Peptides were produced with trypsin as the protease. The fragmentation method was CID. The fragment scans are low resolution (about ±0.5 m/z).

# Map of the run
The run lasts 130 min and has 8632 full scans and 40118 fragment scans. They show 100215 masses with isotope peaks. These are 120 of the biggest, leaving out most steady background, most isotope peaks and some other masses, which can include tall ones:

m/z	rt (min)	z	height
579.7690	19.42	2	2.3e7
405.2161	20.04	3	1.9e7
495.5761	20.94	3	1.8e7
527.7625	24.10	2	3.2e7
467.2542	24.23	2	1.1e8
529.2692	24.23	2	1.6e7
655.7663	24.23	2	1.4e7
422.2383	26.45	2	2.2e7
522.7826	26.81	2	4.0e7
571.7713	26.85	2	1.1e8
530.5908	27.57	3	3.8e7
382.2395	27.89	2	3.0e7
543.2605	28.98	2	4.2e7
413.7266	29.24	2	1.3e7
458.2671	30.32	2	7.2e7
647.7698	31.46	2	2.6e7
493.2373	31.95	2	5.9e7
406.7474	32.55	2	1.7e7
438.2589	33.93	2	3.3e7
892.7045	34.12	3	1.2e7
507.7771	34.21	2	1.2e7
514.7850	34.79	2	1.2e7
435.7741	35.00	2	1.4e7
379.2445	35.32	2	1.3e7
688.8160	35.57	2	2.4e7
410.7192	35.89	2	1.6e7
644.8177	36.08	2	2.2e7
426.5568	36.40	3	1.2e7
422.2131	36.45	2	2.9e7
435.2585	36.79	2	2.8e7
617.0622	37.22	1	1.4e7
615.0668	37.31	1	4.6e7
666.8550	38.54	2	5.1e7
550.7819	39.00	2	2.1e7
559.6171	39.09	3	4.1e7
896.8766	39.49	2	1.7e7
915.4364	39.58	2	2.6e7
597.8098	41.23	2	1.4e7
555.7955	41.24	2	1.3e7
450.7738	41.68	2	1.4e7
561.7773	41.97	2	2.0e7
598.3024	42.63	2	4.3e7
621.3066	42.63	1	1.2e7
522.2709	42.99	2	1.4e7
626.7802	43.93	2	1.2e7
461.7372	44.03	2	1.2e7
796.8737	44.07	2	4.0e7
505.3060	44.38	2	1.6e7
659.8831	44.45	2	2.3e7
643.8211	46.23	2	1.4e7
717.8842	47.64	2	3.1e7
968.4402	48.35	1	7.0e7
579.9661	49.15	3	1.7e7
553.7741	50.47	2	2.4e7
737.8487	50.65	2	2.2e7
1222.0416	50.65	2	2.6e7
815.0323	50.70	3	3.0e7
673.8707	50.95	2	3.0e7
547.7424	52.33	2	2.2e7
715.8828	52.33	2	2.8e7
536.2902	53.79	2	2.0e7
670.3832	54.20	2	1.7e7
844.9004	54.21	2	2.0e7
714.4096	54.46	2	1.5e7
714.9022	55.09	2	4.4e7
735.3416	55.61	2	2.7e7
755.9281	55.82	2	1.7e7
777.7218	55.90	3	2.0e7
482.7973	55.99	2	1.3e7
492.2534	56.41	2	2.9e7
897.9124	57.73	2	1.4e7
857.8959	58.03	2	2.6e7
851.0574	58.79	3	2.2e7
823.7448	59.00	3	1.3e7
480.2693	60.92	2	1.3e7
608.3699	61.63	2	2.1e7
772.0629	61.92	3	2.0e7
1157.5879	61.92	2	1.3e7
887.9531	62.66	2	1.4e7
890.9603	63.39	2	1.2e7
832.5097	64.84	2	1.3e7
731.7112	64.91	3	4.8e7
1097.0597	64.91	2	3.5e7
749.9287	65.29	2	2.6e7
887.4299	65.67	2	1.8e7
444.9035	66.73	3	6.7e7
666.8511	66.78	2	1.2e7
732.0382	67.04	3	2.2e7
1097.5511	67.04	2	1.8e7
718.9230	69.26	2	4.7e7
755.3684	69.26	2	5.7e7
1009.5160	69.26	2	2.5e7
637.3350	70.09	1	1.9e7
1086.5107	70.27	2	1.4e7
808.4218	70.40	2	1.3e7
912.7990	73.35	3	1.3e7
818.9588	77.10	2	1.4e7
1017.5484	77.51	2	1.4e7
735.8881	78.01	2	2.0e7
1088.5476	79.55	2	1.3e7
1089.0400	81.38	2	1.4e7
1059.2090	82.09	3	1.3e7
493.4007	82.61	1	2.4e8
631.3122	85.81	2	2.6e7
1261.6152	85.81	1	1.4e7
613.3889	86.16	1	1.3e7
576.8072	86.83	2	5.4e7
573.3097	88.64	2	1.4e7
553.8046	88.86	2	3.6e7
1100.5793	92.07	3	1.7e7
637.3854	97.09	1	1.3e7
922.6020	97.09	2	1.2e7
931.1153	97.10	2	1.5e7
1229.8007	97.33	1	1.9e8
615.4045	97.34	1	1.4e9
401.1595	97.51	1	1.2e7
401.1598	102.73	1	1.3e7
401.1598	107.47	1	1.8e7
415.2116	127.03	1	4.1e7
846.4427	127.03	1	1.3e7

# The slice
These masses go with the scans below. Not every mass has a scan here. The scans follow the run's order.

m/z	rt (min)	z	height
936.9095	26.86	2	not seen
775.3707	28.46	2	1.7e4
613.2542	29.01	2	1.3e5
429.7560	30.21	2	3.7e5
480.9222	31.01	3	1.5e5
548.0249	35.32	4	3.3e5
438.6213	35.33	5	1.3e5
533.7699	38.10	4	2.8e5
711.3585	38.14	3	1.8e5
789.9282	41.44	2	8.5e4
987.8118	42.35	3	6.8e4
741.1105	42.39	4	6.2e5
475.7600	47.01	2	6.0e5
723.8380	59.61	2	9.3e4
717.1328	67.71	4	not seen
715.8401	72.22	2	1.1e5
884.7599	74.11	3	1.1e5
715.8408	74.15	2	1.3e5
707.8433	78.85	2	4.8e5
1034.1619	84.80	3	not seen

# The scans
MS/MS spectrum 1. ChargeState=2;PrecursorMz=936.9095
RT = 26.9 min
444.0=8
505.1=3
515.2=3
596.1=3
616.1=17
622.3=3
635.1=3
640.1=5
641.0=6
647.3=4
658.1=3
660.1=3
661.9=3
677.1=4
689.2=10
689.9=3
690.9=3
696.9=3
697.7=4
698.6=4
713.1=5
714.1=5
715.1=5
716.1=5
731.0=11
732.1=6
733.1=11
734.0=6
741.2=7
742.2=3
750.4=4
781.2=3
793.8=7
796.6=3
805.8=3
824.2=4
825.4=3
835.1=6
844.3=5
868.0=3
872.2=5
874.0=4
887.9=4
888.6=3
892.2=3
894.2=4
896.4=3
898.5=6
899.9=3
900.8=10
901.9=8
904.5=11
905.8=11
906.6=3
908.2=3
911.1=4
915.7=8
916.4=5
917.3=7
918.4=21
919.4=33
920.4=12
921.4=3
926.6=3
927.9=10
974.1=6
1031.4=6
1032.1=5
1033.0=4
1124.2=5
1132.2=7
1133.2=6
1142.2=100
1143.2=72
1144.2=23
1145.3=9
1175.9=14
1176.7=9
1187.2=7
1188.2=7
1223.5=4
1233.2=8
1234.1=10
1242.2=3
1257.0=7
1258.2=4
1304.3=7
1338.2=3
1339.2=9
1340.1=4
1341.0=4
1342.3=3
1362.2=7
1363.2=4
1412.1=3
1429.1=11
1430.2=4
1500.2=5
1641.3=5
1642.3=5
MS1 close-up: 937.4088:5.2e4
Likeliest peptide: GQTSHETTGGWDTAPDGR (firm, 99%)
Ions assigned: 1142.2 b11, 1143.2 b11 M+1, 616.1 y6, 1429.1 b14, 731.0 y7, 927.9 parent-H2O^2, 1233.2 y12, 444.0 y4, 917.3 y8, 1132.2 y11, 1133.2 y11 M+1, 732.1 y7 M+1, 974.1 y9, 1642.3 b16 M+1, 1641.3 b16, 1124.2 b11-H2O, 640.1 b6, 824.2 b8-H2O, 1430.2 b14 M+1, 515.2 y5

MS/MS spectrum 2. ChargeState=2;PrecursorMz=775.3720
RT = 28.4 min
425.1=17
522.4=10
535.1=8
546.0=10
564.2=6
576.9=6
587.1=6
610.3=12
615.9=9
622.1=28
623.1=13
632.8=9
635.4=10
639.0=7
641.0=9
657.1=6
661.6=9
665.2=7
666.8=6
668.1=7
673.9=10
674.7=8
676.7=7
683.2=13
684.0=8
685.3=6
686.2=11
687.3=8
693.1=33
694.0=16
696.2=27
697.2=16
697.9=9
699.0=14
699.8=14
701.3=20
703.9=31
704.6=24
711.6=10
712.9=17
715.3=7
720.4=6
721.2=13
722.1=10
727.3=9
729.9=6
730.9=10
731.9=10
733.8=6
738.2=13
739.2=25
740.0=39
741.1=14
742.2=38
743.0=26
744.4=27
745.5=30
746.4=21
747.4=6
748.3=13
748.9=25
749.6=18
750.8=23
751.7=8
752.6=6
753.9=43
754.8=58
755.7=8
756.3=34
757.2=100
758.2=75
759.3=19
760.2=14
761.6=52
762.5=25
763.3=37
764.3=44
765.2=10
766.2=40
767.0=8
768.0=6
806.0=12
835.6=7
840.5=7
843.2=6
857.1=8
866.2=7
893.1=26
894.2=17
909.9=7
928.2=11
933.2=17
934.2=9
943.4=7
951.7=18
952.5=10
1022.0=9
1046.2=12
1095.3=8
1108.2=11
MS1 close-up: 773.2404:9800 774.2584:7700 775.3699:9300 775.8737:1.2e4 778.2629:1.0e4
Likeliest peptide: ALEQSQSLASDADSK (firm, 98%)
Ions assigned: 766.2 parent-H2O^2, 740.0 y14^2, 693.1 y7, 622.1 y6, 893.1 y9, 425.1 b4-NH3, 894.2 y9 M+1, 694.0 y7 M+1, 623.1 y6 M+1, 1108.2 y11, 928.2 b9, 535.1 y5, 657.1 b6

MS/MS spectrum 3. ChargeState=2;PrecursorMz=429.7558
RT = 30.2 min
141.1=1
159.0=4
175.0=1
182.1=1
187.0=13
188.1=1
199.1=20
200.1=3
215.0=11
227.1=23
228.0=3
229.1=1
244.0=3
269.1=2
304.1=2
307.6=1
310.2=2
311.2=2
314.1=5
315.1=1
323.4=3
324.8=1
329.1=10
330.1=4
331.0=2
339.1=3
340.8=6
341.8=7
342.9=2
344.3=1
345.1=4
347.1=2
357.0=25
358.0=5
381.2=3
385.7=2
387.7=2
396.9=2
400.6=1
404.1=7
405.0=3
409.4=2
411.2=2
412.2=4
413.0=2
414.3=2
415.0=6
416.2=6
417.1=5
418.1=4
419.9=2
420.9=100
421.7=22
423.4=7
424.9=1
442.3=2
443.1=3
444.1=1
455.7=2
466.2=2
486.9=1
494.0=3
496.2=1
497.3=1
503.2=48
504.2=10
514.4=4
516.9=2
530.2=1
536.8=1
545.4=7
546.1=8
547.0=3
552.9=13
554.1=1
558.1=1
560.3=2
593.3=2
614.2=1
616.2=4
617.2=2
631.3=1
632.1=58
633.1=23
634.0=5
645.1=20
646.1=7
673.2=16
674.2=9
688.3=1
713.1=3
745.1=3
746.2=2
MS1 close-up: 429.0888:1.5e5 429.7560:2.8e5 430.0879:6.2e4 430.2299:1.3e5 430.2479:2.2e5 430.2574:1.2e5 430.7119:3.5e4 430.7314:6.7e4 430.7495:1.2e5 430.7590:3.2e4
Likeliest peptide: LIDTAGIR (speculative, 30%) / LLDTAGIR (speculative, 30%) / LLSQIER (speculative, 10%)
Ions assigned, assuming the first: 420.9 parent-H2O^2, 632.1 y6, 633.1 y6 M+1, 227.1 b2, 199.1 a2, 314.1 a3, 345.1 y3, 443.1 b4, 444.1 b4 M+1

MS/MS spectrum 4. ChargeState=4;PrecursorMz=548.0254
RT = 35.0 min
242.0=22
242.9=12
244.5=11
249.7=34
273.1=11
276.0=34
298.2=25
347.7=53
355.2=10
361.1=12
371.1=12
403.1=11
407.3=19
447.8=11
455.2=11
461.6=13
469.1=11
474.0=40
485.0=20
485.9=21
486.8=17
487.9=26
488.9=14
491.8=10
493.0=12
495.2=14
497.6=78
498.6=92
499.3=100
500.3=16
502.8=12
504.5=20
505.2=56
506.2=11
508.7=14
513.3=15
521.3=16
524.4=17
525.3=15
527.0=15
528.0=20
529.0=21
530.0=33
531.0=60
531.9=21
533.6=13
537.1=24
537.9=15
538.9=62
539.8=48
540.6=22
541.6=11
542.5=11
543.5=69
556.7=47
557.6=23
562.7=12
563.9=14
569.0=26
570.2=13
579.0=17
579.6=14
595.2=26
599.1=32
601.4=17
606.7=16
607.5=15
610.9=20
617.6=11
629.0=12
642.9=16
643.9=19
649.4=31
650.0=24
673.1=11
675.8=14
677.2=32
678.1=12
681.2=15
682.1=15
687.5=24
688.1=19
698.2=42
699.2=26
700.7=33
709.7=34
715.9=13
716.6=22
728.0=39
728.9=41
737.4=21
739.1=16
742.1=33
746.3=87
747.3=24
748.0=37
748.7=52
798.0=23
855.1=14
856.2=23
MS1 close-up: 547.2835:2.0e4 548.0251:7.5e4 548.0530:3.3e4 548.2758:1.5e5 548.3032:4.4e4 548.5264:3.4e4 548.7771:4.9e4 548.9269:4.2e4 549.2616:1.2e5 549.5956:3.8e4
Likeliest peptide: KLEDIVPSSHNC(cam)DVPHVSR (firm, 99%)
Ions assigned: 499.3 b13^3, 746.3 y13^2, 543.5 parent-H2O^4, 531.0 y14^3, 748.7 b13^2, 698.2 b6 or y12^2, 599.1 b5, 595.2 y5, 798.0 b14^2, 242.0 b2, 610.9 b11^2 or y10^2, 371.1 b3, 361.1 y3

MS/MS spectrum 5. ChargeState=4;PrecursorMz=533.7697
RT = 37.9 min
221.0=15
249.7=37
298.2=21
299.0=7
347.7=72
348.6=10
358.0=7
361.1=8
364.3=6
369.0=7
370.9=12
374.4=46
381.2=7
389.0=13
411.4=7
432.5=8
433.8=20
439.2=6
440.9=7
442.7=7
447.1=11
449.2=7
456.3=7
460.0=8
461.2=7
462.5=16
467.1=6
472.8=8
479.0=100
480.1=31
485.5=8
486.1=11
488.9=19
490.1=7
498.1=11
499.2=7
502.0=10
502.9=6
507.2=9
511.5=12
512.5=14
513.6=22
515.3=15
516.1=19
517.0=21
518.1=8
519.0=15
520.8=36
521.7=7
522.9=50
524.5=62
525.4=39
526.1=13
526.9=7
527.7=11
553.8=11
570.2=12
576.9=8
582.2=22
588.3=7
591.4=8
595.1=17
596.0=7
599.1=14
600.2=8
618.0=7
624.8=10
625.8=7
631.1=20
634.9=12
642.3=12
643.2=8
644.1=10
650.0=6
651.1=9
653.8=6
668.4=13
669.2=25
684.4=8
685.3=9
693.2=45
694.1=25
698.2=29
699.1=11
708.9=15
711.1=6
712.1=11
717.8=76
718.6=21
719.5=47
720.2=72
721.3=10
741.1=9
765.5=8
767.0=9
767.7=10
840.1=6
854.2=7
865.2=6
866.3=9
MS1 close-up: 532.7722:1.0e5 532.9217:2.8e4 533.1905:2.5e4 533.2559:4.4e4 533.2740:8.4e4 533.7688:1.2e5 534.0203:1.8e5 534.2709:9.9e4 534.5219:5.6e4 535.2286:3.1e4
Likeliest peptide: KLEDIVPSSHNCDVPHVSR (firm, 99%)
Ions assigned: 479.0 y13^3, 717.8 y13^2, 720.2 b13^2, 347.7 y6^2, 249.7 y4^2, 498.1 y4, 486.1 b4, 553.8 b10^2

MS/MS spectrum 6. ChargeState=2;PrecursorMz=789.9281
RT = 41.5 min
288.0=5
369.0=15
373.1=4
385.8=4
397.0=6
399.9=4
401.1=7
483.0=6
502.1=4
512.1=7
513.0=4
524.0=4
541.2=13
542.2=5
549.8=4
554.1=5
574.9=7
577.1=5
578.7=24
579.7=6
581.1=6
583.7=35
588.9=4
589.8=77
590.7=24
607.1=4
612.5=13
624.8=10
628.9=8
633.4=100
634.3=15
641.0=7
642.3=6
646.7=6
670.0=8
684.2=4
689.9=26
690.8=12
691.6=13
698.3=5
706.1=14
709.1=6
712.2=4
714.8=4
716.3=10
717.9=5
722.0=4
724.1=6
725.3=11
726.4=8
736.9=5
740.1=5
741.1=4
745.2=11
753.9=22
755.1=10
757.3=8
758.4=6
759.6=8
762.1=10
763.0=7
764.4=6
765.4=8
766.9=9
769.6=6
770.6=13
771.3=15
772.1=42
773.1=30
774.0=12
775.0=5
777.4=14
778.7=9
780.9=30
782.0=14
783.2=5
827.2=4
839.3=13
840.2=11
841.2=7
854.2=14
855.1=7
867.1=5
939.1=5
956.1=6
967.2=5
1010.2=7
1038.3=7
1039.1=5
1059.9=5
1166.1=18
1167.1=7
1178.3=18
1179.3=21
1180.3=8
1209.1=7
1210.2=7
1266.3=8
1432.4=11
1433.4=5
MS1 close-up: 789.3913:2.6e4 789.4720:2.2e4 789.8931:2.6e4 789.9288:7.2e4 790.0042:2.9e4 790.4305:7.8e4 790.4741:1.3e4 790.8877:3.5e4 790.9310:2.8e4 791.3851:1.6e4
Likeliest peptide: AEISPNQGGPSPALIK (firm, 99%)
Ions assigned: 633.4 y13^2, 589.8 y12^2, 780.9 parent-H2O^2, 689.9 y14^2, 1178.3 y12 or a13, 854.2 b9, 839.3 y9, 541.2 y5, 725.3 y7, 1432.4 b15, 401.1 b4, 855.1 b9 M+1, 1038.3 b11, 764.4 y8-H2O, 967.2 y10, 1039.1 b11 M+1, 542.2 y5 M+1, 1433.4 b15 M+1, 740.1 b7, 712.2 a7, 722.0 b7-H2O

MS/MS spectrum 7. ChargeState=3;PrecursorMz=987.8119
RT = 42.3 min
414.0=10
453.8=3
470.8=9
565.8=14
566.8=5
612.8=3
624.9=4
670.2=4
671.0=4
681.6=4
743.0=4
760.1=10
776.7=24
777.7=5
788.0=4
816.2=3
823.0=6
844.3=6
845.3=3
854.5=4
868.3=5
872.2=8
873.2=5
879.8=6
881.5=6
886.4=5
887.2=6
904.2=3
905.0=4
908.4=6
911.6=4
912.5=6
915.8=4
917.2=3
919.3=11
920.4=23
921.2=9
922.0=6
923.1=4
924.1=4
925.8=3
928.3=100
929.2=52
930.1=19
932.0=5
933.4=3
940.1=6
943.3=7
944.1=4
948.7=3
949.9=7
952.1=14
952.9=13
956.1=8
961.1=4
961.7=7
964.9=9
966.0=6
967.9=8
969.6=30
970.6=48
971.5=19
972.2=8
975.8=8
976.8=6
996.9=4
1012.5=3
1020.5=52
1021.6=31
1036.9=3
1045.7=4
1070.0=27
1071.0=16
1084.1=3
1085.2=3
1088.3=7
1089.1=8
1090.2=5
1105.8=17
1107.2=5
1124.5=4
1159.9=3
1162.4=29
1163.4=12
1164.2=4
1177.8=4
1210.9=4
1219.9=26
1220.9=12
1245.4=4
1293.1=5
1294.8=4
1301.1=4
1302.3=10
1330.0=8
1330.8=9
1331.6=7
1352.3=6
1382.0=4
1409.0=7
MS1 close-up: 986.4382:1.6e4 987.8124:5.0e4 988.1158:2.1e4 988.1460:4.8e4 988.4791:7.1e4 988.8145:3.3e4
Likeliest peptide: GGSTGYDNAVALPAGGRGDEEDLQKENIK (firm, 99%)
Ions assigned: 928.3 y17^2, 1020.5 y19^2, 970.6 y8-NH3, 969.6 y8-H2O, 1162.4 y22^2, 1070.0 y20^2, 1219.9 y23^2, 971.5 y8-NH3 M+1, 1105.8 y21^2

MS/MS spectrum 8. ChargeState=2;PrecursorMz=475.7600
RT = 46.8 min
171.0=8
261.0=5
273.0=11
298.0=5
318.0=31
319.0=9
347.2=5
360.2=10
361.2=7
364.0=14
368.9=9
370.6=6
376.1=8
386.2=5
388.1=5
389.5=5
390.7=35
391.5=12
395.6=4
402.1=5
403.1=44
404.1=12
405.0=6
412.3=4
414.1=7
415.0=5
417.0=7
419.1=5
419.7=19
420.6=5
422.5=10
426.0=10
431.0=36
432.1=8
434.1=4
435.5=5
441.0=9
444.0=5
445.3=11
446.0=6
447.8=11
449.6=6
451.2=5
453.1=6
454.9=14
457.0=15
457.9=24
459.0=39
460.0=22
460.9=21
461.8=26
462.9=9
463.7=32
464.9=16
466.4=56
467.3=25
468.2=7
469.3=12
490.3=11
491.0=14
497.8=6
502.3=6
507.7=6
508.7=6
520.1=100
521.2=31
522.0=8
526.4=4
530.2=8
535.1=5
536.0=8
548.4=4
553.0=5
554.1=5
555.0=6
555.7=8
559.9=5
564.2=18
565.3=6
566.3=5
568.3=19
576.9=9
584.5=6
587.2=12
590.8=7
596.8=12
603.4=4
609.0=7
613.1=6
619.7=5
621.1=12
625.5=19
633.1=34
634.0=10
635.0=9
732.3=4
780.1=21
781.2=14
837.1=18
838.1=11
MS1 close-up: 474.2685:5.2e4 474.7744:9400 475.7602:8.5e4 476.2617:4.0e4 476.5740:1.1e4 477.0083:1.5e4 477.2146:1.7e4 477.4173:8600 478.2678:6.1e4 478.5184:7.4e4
Likeliest peptide: IGFLGVC(cam)GK (firm, 99%)
Ions assigned: 520.1 y5, 466.4 parent-H2O^2, 431.0 b4, 390.7 y7^2, 633.1 y6, 318.0 b3, 521.2 y5 M+1, 780.1 y7, 837.1 y8, 364.0 y3, 587.2 b6, 838.1 y8 M+1, 634.0 y6 M+1, 171.0 b2, 432.1 b4 M+1, 446.0 y4-NH3

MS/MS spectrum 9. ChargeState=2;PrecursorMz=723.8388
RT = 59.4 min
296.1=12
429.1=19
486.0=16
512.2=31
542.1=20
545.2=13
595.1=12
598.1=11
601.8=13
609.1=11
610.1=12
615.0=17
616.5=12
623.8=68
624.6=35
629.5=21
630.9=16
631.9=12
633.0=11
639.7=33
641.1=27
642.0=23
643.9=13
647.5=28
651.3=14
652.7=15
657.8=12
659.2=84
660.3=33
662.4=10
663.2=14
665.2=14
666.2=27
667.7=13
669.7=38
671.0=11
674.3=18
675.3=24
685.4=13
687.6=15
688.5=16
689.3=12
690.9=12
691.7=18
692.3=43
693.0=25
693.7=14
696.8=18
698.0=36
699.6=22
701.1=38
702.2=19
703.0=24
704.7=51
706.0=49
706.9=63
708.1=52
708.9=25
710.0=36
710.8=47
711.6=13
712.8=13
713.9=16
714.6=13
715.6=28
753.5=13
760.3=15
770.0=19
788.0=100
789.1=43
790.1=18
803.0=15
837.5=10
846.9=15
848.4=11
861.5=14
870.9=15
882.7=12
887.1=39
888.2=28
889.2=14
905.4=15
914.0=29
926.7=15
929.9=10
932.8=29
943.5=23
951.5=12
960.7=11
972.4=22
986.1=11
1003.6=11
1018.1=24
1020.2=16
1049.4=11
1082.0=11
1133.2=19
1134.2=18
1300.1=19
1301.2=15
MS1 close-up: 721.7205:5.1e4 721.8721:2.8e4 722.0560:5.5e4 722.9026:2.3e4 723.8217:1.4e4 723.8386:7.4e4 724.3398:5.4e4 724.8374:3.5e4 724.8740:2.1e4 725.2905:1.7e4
Likeliest peptide: VTIDMVEM(ox)M(ox)FAK (firm, 98%)
Ions assigned: 788.0 y6, 659.2 y5 or b6, 623.8 y10^2, 789.1 y6 M+1, 887.1 y7, 512.2 y4, 888.2 y7 M+1, 641.1 b6-H2O or y5-H2O, 1018.1 y8, 542.1 b5-H2O, 1133.2 y9, 429.1 b4, 674.3 y11^2, 714.6 parent-H2O^2, 296.1 b3-H2O

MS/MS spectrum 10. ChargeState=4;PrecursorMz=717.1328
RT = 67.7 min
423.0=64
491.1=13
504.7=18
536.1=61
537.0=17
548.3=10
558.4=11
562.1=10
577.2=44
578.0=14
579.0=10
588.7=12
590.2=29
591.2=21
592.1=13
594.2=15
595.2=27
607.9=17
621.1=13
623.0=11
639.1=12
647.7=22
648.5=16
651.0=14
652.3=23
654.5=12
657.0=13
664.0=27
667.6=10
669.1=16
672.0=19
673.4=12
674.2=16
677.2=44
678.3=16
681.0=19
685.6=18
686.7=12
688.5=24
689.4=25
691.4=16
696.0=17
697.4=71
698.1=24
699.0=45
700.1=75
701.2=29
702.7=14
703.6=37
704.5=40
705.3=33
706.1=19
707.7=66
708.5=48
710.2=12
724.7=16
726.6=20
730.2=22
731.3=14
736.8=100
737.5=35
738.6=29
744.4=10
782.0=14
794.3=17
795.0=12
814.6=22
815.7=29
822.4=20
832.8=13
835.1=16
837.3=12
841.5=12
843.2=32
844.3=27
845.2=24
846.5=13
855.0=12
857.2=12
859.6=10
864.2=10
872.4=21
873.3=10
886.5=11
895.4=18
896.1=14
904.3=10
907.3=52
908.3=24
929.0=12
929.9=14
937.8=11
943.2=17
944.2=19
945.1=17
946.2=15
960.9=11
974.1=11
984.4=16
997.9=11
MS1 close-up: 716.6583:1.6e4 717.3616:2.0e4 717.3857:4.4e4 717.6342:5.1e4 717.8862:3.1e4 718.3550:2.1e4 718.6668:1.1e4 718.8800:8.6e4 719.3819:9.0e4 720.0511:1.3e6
Likeliest peptide: VPPQTSAIITNDGVGINPQQSAGNVFLK (good, 90%)
Ions assigned: 736.8 y14^2, 697.4 b14^2, 677.2 y6, 872.4 y17^2, 678.3 y6 M+1

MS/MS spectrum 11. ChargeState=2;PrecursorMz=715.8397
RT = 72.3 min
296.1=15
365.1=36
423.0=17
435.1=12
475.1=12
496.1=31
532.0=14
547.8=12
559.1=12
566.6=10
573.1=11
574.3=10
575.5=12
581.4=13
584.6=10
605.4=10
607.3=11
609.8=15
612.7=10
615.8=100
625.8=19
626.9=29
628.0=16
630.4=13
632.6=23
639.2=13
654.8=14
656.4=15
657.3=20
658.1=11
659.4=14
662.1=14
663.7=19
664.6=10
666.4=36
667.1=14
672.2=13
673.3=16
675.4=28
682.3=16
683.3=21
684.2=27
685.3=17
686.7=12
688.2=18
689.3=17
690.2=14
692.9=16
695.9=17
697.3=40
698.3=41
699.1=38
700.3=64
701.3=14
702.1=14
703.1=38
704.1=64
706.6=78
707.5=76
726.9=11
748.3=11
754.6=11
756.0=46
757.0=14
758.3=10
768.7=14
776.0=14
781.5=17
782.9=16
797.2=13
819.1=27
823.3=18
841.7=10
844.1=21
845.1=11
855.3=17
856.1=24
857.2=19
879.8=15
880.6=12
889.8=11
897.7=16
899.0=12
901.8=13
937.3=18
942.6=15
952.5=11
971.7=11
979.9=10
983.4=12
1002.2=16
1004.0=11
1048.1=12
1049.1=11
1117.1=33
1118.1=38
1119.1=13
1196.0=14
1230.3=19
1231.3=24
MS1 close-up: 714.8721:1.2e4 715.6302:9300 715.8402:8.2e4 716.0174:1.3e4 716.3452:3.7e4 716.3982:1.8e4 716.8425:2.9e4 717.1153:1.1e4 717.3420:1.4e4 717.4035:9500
Relative to scan 9, the neutral mass is about 16.00 Da lighter. Moved by the same mass, divided by the ion's charge: scan 9's y4 to 496.1, y8 to 1002.2, y9 to 1117.1, y10^2 to 615.8, y11^2 to 666.4.
Likeliest peptide: VTIDM(ox)VEMMFAK (firm, 99%)
Ions assigned: 615.8 y10^2, 706.6 parent-H2O^2, 756.0 y6, 365.1 y3, 666.4 y11^2, 1117.1 y9, 496.1 y4, 626.9 y5, 1230.3 y10, 855.3 y7, 1002.2 y8, 296.1 b3-H2O, 757.0 y6 M+1

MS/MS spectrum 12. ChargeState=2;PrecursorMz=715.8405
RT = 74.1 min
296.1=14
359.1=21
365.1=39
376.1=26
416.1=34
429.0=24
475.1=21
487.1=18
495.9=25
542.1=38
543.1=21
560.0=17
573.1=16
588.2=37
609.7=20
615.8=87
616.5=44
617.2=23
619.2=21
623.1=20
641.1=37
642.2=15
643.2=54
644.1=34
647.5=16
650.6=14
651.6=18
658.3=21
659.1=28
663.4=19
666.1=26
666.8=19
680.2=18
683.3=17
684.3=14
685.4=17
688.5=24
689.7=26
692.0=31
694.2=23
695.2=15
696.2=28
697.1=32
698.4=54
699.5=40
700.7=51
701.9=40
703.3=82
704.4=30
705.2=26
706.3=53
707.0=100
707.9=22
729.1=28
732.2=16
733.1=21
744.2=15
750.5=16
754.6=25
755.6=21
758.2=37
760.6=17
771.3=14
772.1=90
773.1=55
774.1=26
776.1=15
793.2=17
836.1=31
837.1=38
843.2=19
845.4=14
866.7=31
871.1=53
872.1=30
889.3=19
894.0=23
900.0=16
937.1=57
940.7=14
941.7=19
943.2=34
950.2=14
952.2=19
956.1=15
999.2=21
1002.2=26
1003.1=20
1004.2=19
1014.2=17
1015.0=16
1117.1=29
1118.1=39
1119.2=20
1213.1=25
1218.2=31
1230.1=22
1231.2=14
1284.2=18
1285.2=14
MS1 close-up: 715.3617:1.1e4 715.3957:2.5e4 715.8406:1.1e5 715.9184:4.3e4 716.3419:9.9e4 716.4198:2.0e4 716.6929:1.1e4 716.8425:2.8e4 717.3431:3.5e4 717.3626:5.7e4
Same precursor as scan 11, but 2 min later. A modification may sit on another residue here, which would move the fragments between the two sites. Recurring here: that scan's y3, y4, y8, y9 and y10^2.
Likeliest peptide: VTIDMVEM(ox)MFAK (fair, 75%) / VTIDMVEMM(ox)FAK (speculative, 25%)
The doubt is over which residue is modified.
Ions assigned, assuming the first: 707.0 parent-H2O^2, 772.1 y6, 615.8 y10^2, 773.1 y6 M+1, 643.2 y5, 871.1 y7, 365.1 y3, 542.1 b5-H2O, 872.1 y7 M+1, 1117.1 y9, 659.1 b6, 1002.2 y8, 495.9 y4, 429.0 b4, 1003.1 y8 M+1, 560.0 b5, 296.1 b3-H2O

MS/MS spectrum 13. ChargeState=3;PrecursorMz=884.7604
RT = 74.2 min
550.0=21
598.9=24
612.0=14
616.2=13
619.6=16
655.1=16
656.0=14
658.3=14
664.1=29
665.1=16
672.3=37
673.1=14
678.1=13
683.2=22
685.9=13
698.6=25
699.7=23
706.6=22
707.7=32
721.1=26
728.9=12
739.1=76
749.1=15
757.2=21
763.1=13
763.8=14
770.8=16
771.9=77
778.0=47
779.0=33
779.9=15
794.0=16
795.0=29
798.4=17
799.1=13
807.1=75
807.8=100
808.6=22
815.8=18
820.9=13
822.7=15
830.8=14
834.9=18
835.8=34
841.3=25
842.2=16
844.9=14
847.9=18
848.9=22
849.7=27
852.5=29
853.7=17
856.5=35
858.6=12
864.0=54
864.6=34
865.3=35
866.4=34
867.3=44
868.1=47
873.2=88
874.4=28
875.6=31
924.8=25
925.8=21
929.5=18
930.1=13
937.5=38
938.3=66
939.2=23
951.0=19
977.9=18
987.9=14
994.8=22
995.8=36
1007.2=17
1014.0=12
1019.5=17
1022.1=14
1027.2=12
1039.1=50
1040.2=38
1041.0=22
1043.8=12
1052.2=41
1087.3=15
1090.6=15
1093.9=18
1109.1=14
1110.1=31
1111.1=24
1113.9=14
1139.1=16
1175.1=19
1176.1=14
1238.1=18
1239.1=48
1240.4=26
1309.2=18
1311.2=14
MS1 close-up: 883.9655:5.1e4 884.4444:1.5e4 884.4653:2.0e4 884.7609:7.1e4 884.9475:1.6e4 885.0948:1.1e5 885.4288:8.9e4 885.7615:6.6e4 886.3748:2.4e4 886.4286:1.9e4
Likeliest peptide: LAATHALYNALGFAQANFNNDMER (firm, 99%)
Ions assigned: 807.8 b16^2, 771.9 b15^2, 938.3 b18^2 or b9-NH3, 1039.1 y8, 778.0 y6, 1052.2 b20^2, 1040.2 y8 M+1, 672.3 b13^2, 864.6 b17^2, 707.7 b14^2, 1110.1 y9, 664.1 y5, 841.3 b8, 598.9 b12^2, 1111.1 y9 M+1, 994.8 b19^2, 550.0 y4, 757.2 y13^2, 1175.1 b22^2, 1309.2 y11, 842.2 b8 M+1, 665.1 y5 M+1, 987.9 y17^2, 678.1 b7, 728.9 y12^2

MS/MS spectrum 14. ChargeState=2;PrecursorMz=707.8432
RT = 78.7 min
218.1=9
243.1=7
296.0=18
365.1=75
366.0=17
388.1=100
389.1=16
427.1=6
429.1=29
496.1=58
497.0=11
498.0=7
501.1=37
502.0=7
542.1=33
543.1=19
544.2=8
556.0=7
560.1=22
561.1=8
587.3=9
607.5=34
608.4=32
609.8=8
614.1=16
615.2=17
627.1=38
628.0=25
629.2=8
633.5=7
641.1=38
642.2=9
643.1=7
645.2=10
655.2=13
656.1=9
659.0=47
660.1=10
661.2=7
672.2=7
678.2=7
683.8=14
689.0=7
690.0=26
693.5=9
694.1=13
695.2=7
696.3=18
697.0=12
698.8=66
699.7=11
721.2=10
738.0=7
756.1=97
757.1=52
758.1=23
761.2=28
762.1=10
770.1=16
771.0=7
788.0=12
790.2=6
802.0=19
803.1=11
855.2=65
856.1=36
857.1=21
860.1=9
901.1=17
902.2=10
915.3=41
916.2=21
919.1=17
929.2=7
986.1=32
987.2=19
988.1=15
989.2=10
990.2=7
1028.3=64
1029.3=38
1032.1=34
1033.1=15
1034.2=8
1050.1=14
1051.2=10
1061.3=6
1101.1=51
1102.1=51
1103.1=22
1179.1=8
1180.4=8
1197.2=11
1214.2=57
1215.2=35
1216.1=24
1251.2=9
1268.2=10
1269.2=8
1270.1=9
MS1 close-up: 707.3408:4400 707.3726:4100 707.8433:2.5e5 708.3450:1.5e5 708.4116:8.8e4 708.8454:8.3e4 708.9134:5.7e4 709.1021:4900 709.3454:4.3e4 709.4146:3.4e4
Against scan 11, this peptide measures about 15.99 Da lighter. Shared peaks include that scan's y3, y4, y5, y6 and y7. Shifted by that mass, divided by the ion's charge: that scan's y8 to 986.1, y9 to 1101.1, y10 to 1214.2, y10^2 to 607.5.
Likeliest peptide: VTIDMVEMMFAK (firm, 99%)
Ions assigned: 756.1 y6, 365.1 y3, 698.8 parent-H2O^2, 855.2 y7, 496.1 y4, 1214.2 y10, 757.1 y6 M+1, 1101.1 y9, 659.0 b6, 641.1 b6-H2O, 627.1 y5, 856.1 y7 M+1, 1215.2 y10 M+1, 607.5 y10^2, 542.1 b5-H2O, 986.1 y8, 429.1 b4, 560.1 b5, 987.2 y8 M+1, 296.0 b3-H2O, 366.0 y3 M+1, 919.1 b8, 770.1 b7-H2O, 1050.1 b9, 788.0 b7, 497.0 y4 M+1, 1268.2 b11, 1051.2 b9 M+1, 660.1 b6 M+1, 642.2 b6-H2O M+1, 218.1 y2, 561.1 b5 M+1, 1179.1 b10-H2O, 1269.2 b11 M+1, 771.0 b7-H2O M+1, 738.0 y6-H2O

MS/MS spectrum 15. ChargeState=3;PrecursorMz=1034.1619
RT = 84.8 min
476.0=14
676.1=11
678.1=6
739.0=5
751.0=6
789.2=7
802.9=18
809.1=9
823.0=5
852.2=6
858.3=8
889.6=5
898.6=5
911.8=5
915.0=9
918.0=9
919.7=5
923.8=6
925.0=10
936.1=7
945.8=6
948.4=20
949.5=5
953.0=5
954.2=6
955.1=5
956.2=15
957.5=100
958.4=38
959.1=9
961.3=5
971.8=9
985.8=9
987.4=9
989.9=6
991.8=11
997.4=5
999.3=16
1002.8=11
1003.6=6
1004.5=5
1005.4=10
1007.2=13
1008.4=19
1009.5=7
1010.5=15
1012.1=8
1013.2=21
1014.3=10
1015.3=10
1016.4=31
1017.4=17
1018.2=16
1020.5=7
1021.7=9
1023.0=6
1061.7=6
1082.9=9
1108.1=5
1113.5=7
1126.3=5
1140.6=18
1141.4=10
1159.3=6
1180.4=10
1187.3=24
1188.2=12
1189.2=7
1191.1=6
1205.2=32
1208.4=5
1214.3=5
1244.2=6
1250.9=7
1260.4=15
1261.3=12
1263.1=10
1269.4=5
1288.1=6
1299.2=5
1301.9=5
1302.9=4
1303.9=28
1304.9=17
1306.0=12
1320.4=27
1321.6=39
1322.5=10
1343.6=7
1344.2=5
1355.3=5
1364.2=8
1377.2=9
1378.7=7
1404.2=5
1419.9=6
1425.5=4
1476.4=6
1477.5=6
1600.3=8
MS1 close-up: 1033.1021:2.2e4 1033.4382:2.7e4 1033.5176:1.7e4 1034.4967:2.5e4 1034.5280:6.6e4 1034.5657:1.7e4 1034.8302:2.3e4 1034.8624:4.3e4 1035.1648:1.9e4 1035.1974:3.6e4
Likeliest peptide: not identified

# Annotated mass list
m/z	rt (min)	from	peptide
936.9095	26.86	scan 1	GQTSHETTGGWDTAPDGR
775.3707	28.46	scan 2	ALEQSQSLASDADSK
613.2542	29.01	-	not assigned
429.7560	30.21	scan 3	LIDTAGIR (only a guess)
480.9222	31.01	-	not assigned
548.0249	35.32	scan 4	KLEDIVPSSHNC(cam)DVPHVSR
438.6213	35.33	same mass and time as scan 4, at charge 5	KLEDIVPSSHNC(cam)DVPHVSR
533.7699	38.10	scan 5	KLEDIVPSSHNCDVPHVSR
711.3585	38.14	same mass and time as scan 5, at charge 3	KLEDIVPSSHNCDVPHVSR
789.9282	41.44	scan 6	AEISPNQGGPSPALIK
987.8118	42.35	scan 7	GGSTGYDNAVALPAGGRGDEEDLQKENIK
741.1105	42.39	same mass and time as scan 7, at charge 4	GGSTGYDNAVALPAGGRGDEEDLQKENIK
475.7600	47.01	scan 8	IGFLGVC(cam)GK
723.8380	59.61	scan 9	VTIDMVEM(ox)M(ox)FAK
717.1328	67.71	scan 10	VPPQTSAIITNDGVGINPQQSAGNVFLK
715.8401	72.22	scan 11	VTIDM(ox)VEMMFAK
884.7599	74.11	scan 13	LAATHALYNALGFAQANFNNDMER
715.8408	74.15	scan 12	VTIDMVEM(ox)MFAK (site uncertain)
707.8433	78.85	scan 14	VTIDMVEMMFAK
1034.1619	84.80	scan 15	not assigned